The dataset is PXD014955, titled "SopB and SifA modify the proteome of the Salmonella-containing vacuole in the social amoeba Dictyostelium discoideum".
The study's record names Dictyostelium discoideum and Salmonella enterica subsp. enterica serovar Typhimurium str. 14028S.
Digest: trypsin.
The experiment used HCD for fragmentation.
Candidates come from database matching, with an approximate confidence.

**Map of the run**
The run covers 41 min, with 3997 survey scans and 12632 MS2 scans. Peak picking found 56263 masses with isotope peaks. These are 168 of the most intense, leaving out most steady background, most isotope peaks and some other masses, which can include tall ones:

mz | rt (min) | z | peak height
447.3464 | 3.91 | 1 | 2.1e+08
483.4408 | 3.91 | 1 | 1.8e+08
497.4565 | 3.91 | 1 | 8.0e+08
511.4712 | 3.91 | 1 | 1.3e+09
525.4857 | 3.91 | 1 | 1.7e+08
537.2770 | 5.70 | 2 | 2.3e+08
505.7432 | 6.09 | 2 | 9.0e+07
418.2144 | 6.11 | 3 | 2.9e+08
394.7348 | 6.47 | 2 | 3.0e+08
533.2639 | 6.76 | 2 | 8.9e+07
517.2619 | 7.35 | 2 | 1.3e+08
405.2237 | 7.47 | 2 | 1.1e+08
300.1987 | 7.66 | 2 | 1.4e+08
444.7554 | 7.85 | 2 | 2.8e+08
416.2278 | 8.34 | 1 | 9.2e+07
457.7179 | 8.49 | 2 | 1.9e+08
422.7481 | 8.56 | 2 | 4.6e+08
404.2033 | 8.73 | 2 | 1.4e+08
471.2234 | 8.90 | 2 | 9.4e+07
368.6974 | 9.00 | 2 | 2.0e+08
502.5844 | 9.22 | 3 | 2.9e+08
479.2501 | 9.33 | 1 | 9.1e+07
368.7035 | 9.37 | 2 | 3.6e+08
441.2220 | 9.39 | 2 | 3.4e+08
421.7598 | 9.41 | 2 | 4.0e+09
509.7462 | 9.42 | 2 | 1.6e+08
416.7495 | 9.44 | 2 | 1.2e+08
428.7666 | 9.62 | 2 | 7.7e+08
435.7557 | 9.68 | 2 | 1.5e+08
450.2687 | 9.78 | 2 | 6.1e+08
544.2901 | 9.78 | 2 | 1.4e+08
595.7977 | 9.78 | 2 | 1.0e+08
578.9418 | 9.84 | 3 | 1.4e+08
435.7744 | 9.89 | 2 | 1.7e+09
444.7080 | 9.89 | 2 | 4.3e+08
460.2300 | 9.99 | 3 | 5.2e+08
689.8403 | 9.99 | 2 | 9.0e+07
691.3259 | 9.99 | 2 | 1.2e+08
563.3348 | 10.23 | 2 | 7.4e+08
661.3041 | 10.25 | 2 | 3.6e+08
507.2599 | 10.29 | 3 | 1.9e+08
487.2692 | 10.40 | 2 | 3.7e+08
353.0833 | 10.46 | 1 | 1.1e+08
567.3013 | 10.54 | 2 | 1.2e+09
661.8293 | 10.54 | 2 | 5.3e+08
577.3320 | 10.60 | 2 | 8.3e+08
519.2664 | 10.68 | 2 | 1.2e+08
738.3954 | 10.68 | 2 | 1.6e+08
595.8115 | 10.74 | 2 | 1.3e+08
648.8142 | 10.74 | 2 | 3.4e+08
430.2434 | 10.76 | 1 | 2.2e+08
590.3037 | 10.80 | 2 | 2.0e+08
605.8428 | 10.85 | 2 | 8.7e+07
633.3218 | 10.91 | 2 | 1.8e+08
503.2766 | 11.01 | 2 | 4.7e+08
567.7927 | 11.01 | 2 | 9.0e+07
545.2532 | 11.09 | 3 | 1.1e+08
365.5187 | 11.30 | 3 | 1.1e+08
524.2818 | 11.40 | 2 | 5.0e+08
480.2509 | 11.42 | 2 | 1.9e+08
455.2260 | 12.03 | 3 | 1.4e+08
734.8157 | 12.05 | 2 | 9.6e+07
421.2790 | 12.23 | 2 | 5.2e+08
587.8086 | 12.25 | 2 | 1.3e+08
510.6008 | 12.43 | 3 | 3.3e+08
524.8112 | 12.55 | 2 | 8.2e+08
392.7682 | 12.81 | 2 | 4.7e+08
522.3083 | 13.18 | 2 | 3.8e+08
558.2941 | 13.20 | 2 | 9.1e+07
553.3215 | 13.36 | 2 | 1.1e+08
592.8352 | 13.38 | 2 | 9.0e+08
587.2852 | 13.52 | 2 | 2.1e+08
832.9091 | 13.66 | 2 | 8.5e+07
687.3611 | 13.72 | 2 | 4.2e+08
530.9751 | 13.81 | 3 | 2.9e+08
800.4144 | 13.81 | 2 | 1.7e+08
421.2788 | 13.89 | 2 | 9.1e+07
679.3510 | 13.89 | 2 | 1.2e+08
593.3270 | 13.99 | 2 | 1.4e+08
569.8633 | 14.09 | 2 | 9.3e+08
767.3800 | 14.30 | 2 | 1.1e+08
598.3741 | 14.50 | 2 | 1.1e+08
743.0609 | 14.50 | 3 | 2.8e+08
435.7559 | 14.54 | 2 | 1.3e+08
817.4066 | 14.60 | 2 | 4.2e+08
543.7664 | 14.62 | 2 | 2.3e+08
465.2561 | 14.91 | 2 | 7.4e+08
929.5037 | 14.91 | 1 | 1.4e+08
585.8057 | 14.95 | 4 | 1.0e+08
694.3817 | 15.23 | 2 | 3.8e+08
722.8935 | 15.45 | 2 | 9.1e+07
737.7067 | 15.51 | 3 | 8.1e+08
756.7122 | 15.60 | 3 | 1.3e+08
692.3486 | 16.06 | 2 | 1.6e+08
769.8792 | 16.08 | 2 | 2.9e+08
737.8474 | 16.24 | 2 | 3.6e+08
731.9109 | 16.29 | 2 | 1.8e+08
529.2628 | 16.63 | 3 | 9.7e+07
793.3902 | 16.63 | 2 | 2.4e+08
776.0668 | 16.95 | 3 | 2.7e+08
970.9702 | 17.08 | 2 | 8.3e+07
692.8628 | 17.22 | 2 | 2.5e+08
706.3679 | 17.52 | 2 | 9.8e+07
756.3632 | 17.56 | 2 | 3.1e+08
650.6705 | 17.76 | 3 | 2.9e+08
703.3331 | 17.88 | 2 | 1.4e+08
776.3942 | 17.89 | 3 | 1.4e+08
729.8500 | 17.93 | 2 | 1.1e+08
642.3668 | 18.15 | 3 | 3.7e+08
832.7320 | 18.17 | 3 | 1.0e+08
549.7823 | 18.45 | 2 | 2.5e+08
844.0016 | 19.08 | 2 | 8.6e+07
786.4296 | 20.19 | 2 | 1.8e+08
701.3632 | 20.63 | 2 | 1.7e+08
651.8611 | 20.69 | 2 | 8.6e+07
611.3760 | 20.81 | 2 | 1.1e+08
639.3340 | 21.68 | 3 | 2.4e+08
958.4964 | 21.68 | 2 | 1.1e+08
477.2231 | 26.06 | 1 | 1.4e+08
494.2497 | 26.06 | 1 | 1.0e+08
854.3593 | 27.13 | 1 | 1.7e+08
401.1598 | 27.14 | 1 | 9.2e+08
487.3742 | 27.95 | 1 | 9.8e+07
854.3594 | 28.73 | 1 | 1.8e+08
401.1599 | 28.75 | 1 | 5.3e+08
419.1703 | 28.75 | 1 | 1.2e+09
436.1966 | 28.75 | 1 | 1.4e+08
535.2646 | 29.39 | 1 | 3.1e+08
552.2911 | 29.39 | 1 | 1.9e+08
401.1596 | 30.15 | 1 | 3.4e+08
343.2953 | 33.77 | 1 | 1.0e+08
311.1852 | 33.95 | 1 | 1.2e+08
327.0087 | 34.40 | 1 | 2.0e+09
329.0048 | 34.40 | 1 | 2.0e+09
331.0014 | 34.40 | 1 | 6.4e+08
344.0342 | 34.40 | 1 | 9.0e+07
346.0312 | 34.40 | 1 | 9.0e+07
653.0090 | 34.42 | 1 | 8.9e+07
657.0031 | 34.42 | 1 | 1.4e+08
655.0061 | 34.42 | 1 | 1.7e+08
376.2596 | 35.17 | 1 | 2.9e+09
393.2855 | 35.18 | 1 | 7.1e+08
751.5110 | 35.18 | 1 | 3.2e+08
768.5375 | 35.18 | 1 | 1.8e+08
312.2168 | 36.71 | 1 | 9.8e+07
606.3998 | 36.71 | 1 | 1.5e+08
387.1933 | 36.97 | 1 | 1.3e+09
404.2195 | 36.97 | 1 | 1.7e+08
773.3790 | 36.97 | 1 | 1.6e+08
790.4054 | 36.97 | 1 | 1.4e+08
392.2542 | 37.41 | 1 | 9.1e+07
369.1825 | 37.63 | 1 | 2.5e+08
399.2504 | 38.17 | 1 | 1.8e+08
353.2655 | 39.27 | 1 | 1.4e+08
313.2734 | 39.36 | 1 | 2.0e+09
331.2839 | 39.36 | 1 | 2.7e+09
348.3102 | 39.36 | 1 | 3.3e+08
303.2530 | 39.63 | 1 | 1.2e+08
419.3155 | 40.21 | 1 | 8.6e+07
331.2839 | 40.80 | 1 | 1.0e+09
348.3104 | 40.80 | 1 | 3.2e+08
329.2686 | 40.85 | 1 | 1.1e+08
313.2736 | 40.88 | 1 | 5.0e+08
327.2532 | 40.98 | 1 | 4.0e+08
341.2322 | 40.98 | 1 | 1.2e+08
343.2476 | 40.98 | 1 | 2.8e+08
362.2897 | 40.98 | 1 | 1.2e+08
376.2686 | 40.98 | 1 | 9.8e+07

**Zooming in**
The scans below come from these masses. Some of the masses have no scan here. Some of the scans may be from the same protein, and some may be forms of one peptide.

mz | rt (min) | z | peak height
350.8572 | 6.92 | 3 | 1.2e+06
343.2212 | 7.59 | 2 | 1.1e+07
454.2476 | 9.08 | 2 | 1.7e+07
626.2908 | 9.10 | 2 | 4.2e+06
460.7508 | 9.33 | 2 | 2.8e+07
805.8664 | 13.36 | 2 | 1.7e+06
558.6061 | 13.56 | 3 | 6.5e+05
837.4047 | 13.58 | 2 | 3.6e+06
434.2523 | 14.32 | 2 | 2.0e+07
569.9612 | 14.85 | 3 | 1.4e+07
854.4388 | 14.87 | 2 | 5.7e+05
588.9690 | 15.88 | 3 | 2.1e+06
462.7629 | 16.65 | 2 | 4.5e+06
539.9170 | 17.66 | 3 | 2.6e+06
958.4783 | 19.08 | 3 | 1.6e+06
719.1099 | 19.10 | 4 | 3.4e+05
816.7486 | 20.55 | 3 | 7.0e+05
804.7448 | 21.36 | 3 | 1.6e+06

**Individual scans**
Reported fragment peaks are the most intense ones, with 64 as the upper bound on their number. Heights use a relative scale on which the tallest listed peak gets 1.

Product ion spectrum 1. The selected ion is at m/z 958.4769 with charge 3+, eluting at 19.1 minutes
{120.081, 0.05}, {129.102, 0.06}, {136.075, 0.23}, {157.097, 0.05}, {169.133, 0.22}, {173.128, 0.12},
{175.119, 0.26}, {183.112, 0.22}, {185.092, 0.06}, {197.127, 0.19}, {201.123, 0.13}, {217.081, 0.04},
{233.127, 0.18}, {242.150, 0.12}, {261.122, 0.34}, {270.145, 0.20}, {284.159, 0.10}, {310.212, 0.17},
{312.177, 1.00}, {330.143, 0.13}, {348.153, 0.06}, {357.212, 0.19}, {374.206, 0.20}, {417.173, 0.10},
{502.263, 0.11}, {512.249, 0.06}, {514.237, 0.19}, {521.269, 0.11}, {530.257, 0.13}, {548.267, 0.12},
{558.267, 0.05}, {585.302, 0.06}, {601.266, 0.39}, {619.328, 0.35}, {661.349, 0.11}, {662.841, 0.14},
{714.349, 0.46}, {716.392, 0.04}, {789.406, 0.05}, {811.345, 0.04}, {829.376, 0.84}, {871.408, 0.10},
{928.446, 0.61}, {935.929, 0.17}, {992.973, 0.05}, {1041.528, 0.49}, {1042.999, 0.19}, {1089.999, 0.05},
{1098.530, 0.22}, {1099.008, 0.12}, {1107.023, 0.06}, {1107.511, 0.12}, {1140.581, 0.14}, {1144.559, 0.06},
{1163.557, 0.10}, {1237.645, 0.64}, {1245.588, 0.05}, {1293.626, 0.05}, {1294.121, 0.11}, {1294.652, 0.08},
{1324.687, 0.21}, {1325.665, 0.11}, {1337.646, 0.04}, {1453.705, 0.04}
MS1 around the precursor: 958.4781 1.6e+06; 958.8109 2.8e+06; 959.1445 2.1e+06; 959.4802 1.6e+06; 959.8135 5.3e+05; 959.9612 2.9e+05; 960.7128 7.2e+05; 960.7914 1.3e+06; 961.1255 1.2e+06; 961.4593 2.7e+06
Peak annotations: y1+ +R 175.119, y2+ +H 312.177, y4+ +SD 514.237, y5+ +S 601.266, y6+ +L 714.349, y7+ +D 829.376, y8+ +V 928.446, y9+ +L 1041.528, y9++ 521.269, y10+ +V 1140.581, y11+ +P 1237.645, y11++ 619.328, y12+ +S 1324.687, y12++ 662.841, y13+ +E 1453.705, y16++ +NSS 871.408, y17++ +E 935.929, y19++ +TL 1042.999, y20++ +Q 1107.023, y21++ +I 1163.557, y23++ +PY 1293.626, b2+ +IS 201.123, b5+ +SPY 548.267, b6+ +I 661.349, b7+ +Q 789.406, y20-NH3++ 1098.530, b2-H2O+ 183.112, b3-H2O+ 270.145, b5-H2O+ 530.257, a2+ 173.128, internal-SP-CO 157.097, internal-PV-CO 169.133, internal-SP 185.092, internal-PV 197.127, internal-SE 217.081, internal-PY-CO 233.127, internal-IQ 242.150, internal-PY 261.122, internal-SPV 284.159, internal-PVL 310.212, internal-SPY-H2O 330.143, internal-SPY 348.153, internal-PYI 374.206, internal-PYIQ 502.263, internal-PYIQTL 716.392, imm Y 136.075, y23++ 13C 1294.121
Leading candidate: ISSPYIQTLENSSESPVLVDLSSDHR 99%
From: Bifunctional protein argC, mitochondrial (argC, Q54M18)

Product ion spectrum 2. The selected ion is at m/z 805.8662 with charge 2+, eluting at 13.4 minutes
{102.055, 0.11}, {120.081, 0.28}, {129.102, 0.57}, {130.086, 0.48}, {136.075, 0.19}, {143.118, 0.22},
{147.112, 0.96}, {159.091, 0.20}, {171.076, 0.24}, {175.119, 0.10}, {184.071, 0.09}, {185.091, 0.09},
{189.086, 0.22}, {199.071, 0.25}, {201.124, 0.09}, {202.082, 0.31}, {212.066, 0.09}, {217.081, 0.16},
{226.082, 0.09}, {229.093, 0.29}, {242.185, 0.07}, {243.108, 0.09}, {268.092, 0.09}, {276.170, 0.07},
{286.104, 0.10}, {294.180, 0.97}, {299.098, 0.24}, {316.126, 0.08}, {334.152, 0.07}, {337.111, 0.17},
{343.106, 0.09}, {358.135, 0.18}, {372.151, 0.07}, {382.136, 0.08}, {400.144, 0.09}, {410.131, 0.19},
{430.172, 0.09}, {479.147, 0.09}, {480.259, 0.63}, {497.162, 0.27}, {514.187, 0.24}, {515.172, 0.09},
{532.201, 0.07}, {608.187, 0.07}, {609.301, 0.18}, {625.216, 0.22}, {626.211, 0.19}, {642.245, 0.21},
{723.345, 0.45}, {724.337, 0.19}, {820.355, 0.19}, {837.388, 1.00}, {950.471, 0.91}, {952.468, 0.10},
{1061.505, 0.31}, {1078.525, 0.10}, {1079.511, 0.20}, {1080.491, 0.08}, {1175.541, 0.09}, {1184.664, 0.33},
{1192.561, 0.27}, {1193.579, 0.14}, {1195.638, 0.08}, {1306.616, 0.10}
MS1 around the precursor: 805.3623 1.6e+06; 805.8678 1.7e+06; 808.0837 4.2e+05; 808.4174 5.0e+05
Peak annotations: y1+ +K 147.112, y2+ +F 294.180, y3+ +W 480.259, y4+ +E 609.301, y5+ +N 723.345, y6+ +N 837.388, y7+ +L 950.471, y8+ +Q 1078.525, y9+ +N 1192.561, y10+ +N 1306.616, b2+ +ES 217.081, b5+ +SNN 532.201, y1-H2O+ 129.102, y1-NH3+ 130.086, y2-H2O+ 276.170, y6-NH3+ 820.355, y8-NH3+ 1061.505, y9-NH3+ 1175.541, b2-H2O+ 199.071, b3-H2O+ 286.104, b4-H2O+ 400.144, b5-H2O+ 514.187, b5-NH3+ 515.172, b6-H2O+ 642.245, a1+ 102.055, a2+ 189.086, internal-SN-H2O 184.071, internal-SN 202.082, internal-NN 229.093, internal-NQ 243.108, internal-EW 316.126, internal-WF 334.152, internal-NNE 358.135, internal-NEW 430.172, imm F 120.081, imm W 159.091
Leading candidate: ESSNNQLNNEWFK via the M+1 peak 99%
From: Bifunctional protein argC, mitochondrial (argC, Q54M18)

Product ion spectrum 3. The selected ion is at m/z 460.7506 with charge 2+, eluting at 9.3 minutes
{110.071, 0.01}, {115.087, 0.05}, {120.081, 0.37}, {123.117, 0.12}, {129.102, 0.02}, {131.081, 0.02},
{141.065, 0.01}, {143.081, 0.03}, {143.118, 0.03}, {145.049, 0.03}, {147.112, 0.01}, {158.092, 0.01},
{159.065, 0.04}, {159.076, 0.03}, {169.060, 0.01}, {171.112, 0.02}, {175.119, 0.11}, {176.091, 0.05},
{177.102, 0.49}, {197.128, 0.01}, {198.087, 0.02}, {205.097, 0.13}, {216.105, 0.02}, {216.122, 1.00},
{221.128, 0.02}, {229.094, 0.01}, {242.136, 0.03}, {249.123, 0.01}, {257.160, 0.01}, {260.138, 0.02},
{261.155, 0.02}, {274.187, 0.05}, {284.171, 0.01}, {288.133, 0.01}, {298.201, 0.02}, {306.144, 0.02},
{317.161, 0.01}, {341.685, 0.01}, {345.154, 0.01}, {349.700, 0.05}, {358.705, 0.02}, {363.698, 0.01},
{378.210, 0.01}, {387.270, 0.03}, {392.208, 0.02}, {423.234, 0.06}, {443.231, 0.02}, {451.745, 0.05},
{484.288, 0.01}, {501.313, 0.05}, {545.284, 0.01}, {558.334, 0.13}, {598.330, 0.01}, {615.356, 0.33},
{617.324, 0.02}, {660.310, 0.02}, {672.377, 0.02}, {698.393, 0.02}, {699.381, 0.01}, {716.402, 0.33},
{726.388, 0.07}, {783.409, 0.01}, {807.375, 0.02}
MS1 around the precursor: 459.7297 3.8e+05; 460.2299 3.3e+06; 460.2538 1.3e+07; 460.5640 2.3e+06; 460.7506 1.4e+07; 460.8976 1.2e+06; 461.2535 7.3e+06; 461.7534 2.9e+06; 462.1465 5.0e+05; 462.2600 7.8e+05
Peak annotations: y1+ +R 175.119, y2+ +V 274.187, y3+ +L 387.270, y4+ +N 501.313, y5+ +G 558.334, y6+ +G 615.356, y7+ +T 716.402, y7++ 358.705, b2+ +GF 205.097, b3+ +T 306.144, y1-NH3+ 158.092, y2-NH3+ 257.160, y4-NH3+ 484.288, y6-NH3+ 598.330, y7-H2O+ 698.393, y7-NH3+ 699.381, y7-H2O++ 349.700, y8-H2O++ 423.234, b3-H2O+ 288.133, b4-H2O+ 345.154, a2+ 177.102, prec-H2O++ 451.745, internal-TG-CO 131.081, internal-TG-H2O 141.065, internal-TG 159.076, internal-FT-CO 221.128, internal-GGN 229.094, internal-FT 249.123, imm F 120.081
Leading candidate: GFTGGNLVR 99%
From: Bifunctional protein argC, mitochondrial (argC, Q54M18)

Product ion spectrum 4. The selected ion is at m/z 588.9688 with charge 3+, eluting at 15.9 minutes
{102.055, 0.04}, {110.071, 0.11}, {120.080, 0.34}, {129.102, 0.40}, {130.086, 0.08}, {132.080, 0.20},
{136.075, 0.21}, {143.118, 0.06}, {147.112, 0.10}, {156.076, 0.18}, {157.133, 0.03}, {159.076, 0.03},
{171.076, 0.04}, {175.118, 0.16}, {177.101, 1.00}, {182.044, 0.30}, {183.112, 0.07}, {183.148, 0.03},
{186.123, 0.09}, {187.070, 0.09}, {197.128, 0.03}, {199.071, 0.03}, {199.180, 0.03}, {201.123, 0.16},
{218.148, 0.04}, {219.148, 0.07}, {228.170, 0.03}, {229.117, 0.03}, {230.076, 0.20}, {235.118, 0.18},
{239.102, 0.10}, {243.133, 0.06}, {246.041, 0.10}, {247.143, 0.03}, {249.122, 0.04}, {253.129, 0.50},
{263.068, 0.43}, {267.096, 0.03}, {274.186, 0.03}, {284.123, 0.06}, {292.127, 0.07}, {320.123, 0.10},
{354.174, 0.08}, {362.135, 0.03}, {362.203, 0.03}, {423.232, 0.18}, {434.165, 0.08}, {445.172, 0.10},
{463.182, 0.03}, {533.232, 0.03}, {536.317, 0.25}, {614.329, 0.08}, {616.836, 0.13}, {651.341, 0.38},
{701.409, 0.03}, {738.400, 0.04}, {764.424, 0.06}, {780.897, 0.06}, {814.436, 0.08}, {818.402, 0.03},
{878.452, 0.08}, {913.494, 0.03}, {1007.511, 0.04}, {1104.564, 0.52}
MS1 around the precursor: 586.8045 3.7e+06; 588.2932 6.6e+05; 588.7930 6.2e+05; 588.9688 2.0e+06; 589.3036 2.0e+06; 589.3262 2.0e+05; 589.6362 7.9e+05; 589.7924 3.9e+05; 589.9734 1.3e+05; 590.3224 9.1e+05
Peak annotations: y1+ +R 175.118, y3+ +FT 423.232, y4+ +I 536.317, y5+ +D 651.341, y6+ +I 764.424, y8+ +EN 1007.511, y9+ +P 1104.564, y10++ +K 616.836, y13++ +DNV 780.897, b2+ +(cam)-FD 320.123, b3+ +N 434.165, b4+ +V 533.232, a1+ 177.101, a2+ 292.127, internal-ID-CO 201.123, internal-VK 228.170, internal-ID 229.117, internal-DN 230.076, internal-FT 249.122, internal-IFT 362.203, imm E 102.055, imm F 120.080
Leading candidate: (cam)-FDNVKPENIDIFTR 85%
From: Bifunctional protein argC, mitochondrial (argC, Q54M18)

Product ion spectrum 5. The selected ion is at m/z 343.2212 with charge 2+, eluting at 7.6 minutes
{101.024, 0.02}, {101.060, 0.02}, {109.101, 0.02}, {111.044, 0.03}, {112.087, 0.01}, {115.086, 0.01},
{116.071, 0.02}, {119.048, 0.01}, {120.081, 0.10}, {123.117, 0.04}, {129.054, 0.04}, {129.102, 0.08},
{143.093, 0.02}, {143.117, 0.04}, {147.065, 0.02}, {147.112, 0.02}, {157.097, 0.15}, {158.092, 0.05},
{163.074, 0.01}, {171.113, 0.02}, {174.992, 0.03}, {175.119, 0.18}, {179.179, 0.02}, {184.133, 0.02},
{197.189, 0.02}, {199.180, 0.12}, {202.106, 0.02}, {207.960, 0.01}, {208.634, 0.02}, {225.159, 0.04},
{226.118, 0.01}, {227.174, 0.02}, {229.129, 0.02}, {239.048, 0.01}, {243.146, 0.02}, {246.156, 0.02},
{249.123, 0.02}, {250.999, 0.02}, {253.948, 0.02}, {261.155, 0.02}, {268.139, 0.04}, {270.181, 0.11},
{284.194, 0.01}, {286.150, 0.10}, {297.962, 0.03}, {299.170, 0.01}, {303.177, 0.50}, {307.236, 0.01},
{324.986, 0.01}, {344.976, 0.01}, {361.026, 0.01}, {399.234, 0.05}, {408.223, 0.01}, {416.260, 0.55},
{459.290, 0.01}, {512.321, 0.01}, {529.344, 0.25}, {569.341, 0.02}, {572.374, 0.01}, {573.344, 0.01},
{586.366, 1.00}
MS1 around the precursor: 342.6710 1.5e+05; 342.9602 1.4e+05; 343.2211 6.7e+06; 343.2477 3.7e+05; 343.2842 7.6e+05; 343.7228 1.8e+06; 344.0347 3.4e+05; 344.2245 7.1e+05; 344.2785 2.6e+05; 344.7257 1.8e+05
Peak annotations: y1+ +R 175.119, y2+ +A 246.156, y3+ +G 303.177, y4+ +I 416.260, y4++ 208.634, y5+ +L 529.344, y6+ +G 586.366, b2+ +VG 157.097, b3+ +L 270.181, y1-NH3+ 158.092, y2-NH3+ 229.129, y3-NH3+ 286.150, y4-NH3+ 399.234, y5-NH3+ 512.321, y6-NH3+ 569.341, a2+ 129.102, internal-GL-CO 143.117, internal-GL 171.113, internal-LI-CO 199.180, internal-LI 227.174, internal-GLI 284.194, imm R-NH3 112.087
Leading candidate: VGLIGAR 99%
From: Bifunctional protein argC, mitochondrial (argC, Q54M18)

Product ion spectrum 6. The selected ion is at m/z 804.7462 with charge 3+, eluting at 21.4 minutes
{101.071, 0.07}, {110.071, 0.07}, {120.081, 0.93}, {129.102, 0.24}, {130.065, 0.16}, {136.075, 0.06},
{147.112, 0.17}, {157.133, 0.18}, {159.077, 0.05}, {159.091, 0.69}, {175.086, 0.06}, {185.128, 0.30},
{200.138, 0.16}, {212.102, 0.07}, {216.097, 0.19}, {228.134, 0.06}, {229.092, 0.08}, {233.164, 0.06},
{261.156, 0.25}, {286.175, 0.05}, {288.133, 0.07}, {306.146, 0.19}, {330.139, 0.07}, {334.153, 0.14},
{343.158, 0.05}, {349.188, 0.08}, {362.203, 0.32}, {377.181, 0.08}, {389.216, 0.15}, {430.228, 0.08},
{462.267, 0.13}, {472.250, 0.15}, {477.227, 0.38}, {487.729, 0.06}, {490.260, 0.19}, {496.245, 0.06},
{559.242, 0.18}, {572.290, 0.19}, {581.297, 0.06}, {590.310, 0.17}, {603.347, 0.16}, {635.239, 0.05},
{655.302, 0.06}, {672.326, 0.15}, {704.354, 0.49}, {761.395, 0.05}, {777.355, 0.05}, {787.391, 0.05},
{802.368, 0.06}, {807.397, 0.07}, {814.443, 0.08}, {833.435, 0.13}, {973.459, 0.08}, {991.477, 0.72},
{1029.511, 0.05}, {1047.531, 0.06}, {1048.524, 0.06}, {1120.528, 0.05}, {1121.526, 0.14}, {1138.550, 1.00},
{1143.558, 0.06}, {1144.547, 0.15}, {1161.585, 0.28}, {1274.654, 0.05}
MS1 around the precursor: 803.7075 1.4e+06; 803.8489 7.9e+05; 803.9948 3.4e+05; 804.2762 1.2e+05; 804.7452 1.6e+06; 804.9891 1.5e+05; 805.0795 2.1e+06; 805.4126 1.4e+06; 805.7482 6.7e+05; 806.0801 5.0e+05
Peak annotations: y1+ +K 147.112, y2+ +N 261.156, y3+ +T 362.203, y4+ +D 477.227, y5+ +I 590.310, y6+ +N 704.354, y8+ +WT 991.477, y8++ 496.245, y9+ +F 1138.550, b2+ +IA 185.128, b3+ +T 286.175, b5+ +GF 490.260, b6+ +I 603.347, b11+ 1047.531, b12+ +N 1161.585, b13+ +I 1274.654, y1-H2O+ 129.102, y7-H2O+ 787.391, y8-H2O+ 973.459, y8-NH3++ 487.729, y9-H2O+ 1120.528, y9-NH3+ 1121.526, b5-H2O+ 472.250, b9-H2O+ 814.443, b12-H2O+ 1143.558, b12-NH3+ 1144.547, a2+ 157.133, a5+ 462.267, internal-TG 159.077, internal-NI-CO 200.138, internal-TN 216.097, internal-NI 228.134, internal-NN 229.092, internal-WT 288.133, internal-TNN 330.139, internal-FW 334.153, internal-NID 343.158, internal-ATGF 377.181, imm F 120.081, imm W 159.091
Leading candidate: IATGFITGATNNIFWTNIDTNK 99%
From: Bifunctional protein argC, mitochondrial (argC, Q54M18)

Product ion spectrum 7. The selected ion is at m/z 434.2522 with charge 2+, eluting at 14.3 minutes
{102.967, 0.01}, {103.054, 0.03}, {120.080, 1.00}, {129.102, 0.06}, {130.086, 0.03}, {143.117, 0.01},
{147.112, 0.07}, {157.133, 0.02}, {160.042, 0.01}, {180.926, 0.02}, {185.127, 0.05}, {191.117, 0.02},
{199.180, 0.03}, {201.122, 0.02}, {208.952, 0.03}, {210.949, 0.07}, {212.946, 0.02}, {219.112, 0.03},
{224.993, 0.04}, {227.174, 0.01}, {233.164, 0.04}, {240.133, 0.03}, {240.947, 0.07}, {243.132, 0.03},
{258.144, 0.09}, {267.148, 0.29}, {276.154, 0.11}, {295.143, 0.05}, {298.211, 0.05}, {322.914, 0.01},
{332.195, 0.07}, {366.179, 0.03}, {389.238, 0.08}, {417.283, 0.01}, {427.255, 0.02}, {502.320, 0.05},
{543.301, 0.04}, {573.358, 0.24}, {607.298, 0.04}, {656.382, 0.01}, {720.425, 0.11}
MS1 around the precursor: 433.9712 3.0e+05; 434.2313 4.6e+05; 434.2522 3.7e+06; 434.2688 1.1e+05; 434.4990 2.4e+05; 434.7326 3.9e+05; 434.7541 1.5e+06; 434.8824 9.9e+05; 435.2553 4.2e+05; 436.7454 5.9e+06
Peak annotations: y1+ +K 147.112, y2+ +E 276.154, y3+ +I 389.238, y4+ +L 502.320, y5+ +A 573.358, y6+ +F 720.425, b2+ +FF 295.143, b3+ +A 366.179, y1-H2O+ 129.102, y1-NH3+ 130.086, y2-H2O+ 258.144, a2+ 267.148, internal-AL-CO 157.133, internal-AL 185.127, internal-FA-CO 191.117, internal-LI-CO 199.180, internal-FA 219.112, internal-LI 227.174, internal-IE 243.132, internal-ALI 298.211, internal-FAL 332.195, internal-ALIE 427.255, imm F 120.080
Leading candidate: FFALIEK 99%
From: Bifunctional protein argC, mitochondrial (argC, Q54M18)

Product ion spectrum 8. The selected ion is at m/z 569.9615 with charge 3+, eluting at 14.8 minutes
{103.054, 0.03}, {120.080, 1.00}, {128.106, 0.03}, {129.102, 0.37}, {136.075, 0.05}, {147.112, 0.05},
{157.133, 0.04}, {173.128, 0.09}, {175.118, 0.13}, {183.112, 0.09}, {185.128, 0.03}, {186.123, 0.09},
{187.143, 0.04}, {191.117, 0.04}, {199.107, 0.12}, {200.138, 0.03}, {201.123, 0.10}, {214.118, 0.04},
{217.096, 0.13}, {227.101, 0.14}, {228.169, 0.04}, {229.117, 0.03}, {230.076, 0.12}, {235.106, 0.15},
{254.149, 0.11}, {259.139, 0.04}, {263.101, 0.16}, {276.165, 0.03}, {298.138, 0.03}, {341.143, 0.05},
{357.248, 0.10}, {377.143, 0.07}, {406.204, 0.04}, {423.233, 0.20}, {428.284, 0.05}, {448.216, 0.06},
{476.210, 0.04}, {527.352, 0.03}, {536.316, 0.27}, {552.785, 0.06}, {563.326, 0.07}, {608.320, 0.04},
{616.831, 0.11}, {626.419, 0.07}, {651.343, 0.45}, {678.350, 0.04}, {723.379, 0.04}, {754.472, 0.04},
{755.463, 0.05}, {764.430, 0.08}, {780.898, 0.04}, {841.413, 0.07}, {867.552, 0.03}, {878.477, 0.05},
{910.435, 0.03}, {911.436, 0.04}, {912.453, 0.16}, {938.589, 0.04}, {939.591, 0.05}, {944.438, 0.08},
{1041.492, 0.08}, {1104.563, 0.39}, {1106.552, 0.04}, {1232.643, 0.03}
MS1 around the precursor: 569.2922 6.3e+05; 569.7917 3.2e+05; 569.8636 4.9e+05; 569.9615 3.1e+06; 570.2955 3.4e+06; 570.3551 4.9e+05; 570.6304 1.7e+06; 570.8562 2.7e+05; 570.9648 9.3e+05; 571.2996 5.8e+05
Against scan 4, this peptide measures about 57.02 Da lighter. Recurring here: scan 4's y1+, y3+, y4+, y5+, y6+, y9+, y10++ and y13++. Shifted by that mass: scan 4's b2+ to 263.101, b3+ to 377.143, b4+ to 476.210.
Peak annotations: y1+ +R 175.118, y2+ +T 276.165, y3+ +F 423.233, y4+ +I 536.316, y5+ +D 651.343, y6+ +I 764.430, y7+ +N 878.477, y9+ +PE 1104.563, y9++ 552.785, y10+ +K 1232.643, y10++ 616.831, y12++ +NV 723.379, y13++ +D 780.898, b2+ +FD 263.101, b3+ +N 377.143, b4+ +V 476.210, b8+ 944.438, y2-NH3+ 259.139, y3-NH3+ 406.204, y10-NH3++ 608.320, a2+ 235.106, a4+ 448.216, internal-NV-CO 186.123, internal-PE-CO 199.107, internal-ID-CO 201.123, internal-NV 214.118, internal-PE 227.101, internal-VK 228.169, internal-ID 229.117, internal-DN 230.076, internal-PEN 341.143, imm F 120.080
Leading candidate: FDNVKPENIDIFTR 99%
From: Bifunctional protein argC, mitochondrial (argC, Q54M18)

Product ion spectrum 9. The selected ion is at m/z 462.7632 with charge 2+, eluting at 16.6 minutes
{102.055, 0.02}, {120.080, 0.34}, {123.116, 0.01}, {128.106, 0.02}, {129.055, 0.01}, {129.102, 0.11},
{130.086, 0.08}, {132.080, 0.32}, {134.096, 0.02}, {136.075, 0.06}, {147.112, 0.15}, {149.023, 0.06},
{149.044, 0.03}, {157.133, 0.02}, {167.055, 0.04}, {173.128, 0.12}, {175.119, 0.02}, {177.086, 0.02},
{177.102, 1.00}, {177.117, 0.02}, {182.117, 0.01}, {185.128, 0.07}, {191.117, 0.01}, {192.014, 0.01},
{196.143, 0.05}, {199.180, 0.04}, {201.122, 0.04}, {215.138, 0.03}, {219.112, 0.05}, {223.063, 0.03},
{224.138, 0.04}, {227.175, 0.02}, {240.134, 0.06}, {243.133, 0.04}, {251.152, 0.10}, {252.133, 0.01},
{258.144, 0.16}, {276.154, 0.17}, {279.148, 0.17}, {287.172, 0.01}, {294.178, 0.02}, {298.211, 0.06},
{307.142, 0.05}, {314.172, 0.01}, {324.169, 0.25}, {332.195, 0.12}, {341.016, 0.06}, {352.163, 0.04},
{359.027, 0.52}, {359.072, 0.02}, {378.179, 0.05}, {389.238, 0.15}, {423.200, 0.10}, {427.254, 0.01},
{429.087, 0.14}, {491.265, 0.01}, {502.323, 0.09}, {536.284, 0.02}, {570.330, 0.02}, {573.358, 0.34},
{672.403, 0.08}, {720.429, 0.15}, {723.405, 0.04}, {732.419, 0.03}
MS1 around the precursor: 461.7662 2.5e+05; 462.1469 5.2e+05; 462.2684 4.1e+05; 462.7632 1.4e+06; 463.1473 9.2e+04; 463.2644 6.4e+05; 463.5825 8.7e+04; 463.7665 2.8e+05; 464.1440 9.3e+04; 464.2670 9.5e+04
Against scan 7, the neutral mass is about 57.02 Da heavier. Recurring here: that scan's y1+, y2+, y3+, y4+, y5+ and y6+. Shifted by that mass: that scan's b2+ to 352.163, b3+ to 423.200.
Peak annotations: y1+ +K 147.112, y2+ +E 276.154, y3+ +I 389.238, y4+ +L 502.323, y5+ +A 573.358, y6+ +F 720.429, b2+ +(cam)-FF 352.163, b3+ +A 423.200, b4+ +L 536.284, y1-H2O+ 129.102, y1-NH3+ 130.086, y2-H2O+ 258.144, a1+ 177.102, a2+ 324.169, internal-AL-CO 157.133, internal-AL 185.128, internal-FA-CO 191.117, internal-LI-CO 199.180, internal-IE-CO 215.138, internal-FA 219.112, internal-LI 227.175, internal-IE 243.133, internal-ALI 298.211, internal-FAL 332.195, internal-ALIE 427.254, imm E 102.055, imm F 120.080
Leading candidate: (cam)-FFALIEK 90%
From: Bifunctional protein argC, mitochondrial (argC, Q54M18)

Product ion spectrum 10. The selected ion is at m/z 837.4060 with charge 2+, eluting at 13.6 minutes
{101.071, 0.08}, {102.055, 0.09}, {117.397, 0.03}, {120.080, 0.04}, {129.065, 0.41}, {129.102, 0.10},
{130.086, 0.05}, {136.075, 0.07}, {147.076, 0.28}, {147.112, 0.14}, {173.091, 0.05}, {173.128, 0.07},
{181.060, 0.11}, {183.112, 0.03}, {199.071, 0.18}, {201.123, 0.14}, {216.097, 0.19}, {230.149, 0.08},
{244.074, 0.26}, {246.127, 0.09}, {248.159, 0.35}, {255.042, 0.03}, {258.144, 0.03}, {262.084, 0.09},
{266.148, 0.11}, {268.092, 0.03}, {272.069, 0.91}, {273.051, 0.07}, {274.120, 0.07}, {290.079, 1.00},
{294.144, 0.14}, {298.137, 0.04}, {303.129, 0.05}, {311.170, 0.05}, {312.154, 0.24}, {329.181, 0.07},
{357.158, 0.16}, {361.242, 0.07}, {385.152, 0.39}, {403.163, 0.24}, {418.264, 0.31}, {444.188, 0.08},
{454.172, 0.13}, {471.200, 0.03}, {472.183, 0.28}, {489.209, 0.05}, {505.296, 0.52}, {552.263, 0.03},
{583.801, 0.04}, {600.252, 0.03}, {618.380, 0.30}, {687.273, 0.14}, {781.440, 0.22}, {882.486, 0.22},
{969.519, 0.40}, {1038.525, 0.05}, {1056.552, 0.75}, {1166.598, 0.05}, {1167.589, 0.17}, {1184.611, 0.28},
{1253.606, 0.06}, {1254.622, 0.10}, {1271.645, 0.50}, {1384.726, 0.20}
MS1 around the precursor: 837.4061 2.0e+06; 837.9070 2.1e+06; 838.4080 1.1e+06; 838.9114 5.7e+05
Peak annotations: y1+ +K 147.112, y2+ +T 248.159, y3+ +I 361.242, y4+ +G 418.264, y5+ +S 505.296, y6+ +L 618.380, y7+ +Y 781.440, y8+ +T 882.486, y9+ +S 969.519, y10+ +S 1056.552, y11+ +Q 1184.611, y12+ +S 1271.645, y13+ +L 1384.726, b2+ +EC(cam) 290.079, b3+ +L 403.163, y1-H2O+ 129.102, y1-NH3+ 130.086, y2-H2O+ 230.149, y11-H2O+ 1166.598, y11-NH3+ 1167.589, y11-H2O++ 583.801, y12-NH3+ 1254.622, b2-H2O+ 272.069, b3-H2O+ 385.152, b4-H2O+ 472.183, b6-H2O+ 687.273, a1+ 102.055, a2+ 262.084, internal-LS-CO 173.128, internal-LS-H2O 183.112, internal-LS 201.123, internal-SQ 216.097, internal-C(cam)L-CO 246.127, internal-LSG 258.144, internal-C(cam)L 274.120, internal-SQS 303.129, internal-LSQ-H2O 311.170, internal-LSQ 329.181, internal-C(cam)LSQ 489.209, imm Q 101.071, imm Y 136.075
Leading candidate: EC(cam)LSQSSTYLSGITK 99%
From: Bifunctional protein argC, mitochondrial (argC, Q54M18)

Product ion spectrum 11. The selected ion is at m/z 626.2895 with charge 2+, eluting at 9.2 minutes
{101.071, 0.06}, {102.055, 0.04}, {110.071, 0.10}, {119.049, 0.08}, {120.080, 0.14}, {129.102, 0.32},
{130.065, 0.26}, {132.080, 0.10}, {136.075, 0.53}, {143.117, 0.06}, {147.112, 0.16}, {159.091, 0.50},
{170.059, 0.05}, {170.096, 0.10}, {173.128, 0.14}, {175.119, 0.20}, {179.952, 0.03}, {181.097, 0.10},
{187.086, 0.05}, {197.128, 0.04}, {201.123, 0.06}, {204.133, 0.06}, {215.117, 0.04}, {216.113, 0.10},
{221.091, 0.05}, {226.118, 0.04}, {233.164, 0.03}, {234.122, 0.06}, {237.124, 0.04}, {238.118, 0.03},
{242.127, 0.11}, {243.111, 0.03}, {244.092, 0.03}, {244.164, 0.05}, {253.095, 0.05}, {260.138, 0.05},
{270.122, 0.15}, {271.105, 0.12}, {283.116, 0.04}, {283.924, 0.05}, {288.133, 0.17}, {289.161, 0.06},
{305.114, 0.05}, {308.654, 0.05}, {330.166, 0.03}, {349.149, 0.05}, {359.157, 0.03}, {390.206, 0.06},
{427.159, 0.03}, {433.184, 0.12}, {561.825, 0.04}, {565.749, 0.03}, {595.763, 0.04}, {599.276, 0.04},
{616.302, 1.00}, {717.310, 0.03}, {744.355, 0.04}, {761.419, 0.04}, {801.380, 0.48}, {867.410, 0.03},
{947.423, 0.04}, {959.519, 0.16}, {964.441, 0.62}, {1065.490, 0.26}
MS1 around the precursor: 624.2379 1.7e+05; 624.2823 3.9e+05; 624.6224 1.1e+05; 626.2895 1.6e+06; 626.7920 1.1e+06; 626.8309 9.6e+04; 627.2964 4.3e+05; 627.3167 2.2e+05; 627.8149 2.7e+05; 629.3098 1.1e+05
Peak annotations: y1+ +R 175.119, y2+ +N 289.161, y3+ +T 390.206, y5+ +PE 616.302, y5++ 308.654, y6+ +Q 744.355, y7+ +G 801.380, y8+ +Y 964.441, y9+ +T 1065.490, b2+ +WT 288.133, y5-NH3+ 599.276, y8-NH3+ 947.423, b2-H2O+ 270.122, b3-H2O+ 433.184, a2+ 260.138, internal-YG 221.091, internal-QP 226.118, internal-YGQ 349.149, imm Q 101.071, imm E 102.055, imm Y 136.075, imm W 159.091
Leading candidate: WTYGQPETNR 99%
From: Bifunctional protein argC, mitochondrial (argC, Q54M18)

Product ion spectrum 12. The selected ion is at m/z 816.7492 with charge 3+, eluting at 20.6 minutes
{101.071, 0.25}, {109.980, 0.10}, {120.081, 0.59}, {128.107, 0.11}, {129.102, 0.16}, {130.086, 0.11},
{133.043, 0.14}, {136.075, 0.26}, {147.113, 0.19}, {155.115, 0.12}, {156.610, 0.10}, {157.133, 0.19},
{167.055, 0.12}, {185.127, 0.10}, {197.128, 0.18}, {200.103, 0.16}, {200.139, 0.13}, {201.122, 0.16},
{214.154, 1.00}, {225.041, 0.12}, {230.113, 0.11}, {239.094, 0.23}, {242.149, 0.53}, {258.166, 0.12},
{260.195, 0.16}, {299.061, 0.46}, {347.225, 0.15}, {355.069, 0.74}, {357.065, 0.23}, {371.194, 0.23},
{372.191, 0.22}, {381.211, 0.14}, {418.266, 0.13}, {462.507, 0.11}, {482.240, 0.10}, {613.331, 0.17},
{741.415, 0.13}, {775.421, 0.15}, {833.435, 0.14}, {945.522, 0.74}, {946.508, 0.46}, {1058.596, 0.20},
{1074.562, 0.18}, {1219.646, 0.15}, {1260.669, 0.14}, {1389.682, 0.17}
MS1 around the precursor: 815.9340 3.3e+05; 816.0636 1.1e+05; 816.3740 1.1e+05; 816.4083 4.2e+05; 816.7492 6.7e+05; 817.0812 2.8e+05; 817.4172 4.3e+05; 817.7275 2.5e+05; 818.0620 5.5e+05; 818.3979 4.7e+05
Peak annotations: y1+ +K 147.113, y2+ +I 260.195, y3+ +S 347.225, y4+ +A 418.266, y7+ +DEL 775.421, y9+ +GL 945.522, y10+ +L 1058.596, b3+ +GAA 200.103, b7+ 613.331, y1-H2O+ 129.102, y1-NH3+ 130.086, y4-NH3++ 201.122, b6-H2O+ 482.240, a2+ 101.071, imm C(cam) 133.043
Leading candidate: GAATQALQNM(ox)NIC(cam)LGLDELASIK via the M+1 peak 90%
From: Bifunctional protein argC, mitochondrial (argC, Q54M18)

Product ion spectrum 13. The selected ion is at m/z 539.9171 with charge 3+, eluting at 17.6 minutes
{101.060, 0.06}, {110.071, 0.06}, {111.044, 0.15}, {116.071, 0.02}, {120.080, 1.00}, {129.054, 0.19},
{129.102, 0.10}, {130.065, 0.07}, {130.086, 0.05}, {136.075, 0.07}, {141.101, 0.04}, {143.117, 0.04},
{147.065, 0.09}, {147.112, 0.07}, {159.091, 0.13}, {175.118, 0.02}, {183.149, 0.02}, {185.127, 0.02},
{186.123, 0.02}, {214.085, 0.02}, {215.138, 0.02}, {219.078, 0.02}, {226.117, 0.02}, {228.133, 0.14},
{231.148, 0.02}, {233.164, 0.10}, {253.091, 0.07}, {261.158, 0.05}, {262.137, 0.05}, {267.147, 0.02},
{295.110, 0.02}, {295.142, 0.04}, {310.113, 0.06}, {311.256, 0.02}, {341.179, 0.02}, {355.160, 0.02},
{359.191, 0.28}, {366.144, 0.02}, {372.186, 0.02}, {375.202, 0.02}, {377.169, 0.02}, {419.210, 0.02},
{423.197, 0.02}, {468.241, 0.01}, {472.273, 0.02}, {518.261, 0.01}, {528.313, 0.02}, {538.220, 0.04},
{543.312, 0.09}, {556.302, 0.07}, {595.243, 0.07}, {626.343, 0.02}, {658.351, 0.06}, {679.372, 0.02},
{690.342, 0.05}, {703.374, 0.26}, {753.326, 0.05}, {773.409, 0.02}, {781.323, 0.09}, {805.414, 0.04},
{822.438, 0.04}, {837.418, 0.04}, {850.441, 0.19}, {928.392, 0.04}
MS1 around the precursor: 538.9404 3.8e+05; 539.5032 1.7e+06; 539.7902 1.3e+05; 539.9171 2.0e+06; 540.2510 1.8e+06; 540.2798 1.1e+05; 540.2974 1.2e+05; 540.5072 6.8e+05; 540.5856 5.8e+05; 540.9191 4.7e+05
Peak annotations: y1+ +K 147.112, y2+ +D 262.137, y3+ +P 359.191, y4+ +L 472.273, y5+ +A 543.312, y6+ +M(ox) 690.342, y7+ +F 837.418, y7++ 419.210, b2+ +DH 253.091, b3+ +G 310.113, b4+ +I 423.197, b5+ +D 538.220, b6+ +G 595.243, b7+ +W 781.323, b8+ +F 928.392, y1-H2O+ 129.102, y1-NH3+ 130.086, y3-H2O+ 341.179, y6-CH4SO+ 626.343, a7+ 753.326, internal-AL 185.127, internal-M(ox)A 219.078, internal-FM(ox) 295.110, internal-FM(ox)A 366.144, imm H 110.071, imm F 120.080, imm W 159.091
Leading candidate: DHGIDGWFM(ox)ALPDK 99%
From: Bifunctional protein argC, mitochondrial (argC, Q54M18)

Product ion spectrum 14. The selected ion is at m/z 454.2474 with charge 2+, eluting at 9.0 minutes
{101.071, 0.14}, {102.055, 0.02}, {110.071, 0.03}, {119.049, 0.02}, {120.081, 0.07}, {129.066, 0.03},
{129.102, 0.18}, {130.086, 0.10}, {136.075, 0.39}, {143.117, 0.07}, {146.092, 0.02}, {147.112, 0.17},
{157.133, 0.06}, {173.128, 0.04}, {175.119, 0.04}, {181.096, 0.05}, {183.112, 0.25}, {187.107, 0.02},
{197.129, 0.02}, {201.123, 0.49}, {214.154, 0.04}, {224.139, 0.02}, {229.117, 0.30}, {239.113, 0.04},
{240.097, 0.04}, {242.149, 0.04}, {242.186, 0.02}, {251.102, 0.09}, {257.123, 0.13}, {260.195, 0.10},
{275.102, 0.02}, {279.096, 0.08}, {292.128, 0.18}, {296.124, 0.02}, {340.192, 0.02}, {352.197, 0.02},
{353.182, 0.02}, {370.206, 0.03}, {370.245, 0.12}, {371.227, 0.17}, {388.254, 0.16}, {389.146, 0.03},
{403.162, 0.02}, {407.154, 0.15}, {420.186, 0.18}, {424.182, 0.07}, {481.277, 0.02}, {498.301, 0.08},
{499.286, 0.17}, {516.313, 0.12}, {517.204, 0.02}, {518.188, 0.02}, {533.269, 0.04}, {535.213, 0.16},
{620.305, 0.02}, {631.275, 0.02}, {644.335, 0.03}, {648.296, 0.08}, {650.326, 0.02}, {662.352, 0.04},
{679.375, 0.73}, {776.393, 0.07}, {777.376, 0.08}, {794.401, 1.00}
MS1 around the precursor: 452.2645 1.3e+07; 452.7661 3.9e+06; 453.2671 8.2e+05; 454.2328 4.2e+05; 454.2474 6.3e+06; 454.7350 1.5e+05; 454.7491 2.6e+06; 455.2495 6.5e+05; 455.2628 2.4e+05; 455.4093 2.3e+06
Peak annotations: y1+ +K 147.112, y2+ +L 260.195, y3+ +Q 388.254, y4+ +Q 516.313, y5+ +Y 679.375, y5++ 340.192, y6+ +D 794.401, b2+ +ID 229.117, b5+ +YQQ 648.296, y1-H2O+ 129.102, y1-NH3+ 130.086, y2-H2O+ 242.186, y3-H2O+ 370.245, y3-NH3+ 371.227, y4-H2O+ 498.301, y4-NH3+ 499.286, y5-NH3+ 662.352, y6-H2O+ 776.393, y6-NH3+ 777.376, b5-NH3+ 631.275, a2+ 201.123, a5+ 620.305, internal-QL-CO 214.154, internal-QL 242.149, internal-DY-CO 251.102, internal-QQ 257.123, internal-DY 279.096, internal-YQ 292.128, internal-QQL 370.206, internal-DYQ 407.154, internal-YQQ 420.186, internal-YQQL 533.269, internal-DYQQ 535.213, imm Q 101.071, imm Y 136.075
Leading candidate: IDYQQLK 99%
From: Bifunctional protein argC, mitochondrial (argC, Q54M18)

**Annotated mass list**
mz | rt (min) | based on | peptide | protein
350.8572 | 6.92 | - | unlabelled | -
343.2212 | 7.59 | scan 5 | VGLIGAR | argC
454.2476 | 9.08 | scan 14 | IDYQQLK | argC
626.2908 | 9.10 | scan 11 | WTYGQPETNR | argC
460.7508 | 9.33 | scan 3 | GFTGGNLVR | argC
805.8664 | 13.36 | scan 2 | ESSNNQLNNEWFK via the M+1 peak | argC
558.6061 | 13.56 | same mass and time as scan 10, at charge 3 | EC(cam)LSQSSTYLSGITK | argC
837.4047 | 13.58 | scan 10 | EC(cam)LSQSSTYLSGITK | argC
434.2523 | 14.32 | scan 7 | FFALIEK | argC
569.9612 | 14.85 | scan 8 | FDNVKPENIDIFTR | argC
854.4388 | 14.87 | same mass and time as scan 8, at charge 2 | FDNVKPENIDIFTR | argC
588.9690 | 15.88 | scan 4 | (cam)-FDNVKPENIDIFTR | argC
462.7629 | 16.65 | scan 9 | (cam)-FFALIEK | argC
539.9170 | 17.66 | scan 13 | DHGIDGWFM(ox)ALPDK | argC
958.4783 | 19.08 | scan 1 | ISSPYIQTLENSSESPVLVDLSSDHR | argC
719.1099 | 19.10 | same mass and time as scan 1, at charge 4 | ISSPYIQTLENSSESPVLVDLSSDHR | argC
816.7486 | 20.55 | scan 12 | GAATQALQNM(ox)NIC(cam)LGLDELASIK via the M+1 peak | argC
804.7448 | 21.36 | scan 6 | IATGFITGATNNIFWTNIDTNK | argC

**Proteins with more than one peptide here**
- Scans 1, 2, 3, 4, 5, 6, 7, 8, 9, 10, 11, 12, 13 and 14: 12 peptides of Bifunctional protein argC, mitochondrial (argC, Q54M18). These scans cover residues 368-374, 383-389, 456-468, 470-491, 498-512, 533-548, 584-637, 642-651 and 822-844 of its 847 residues.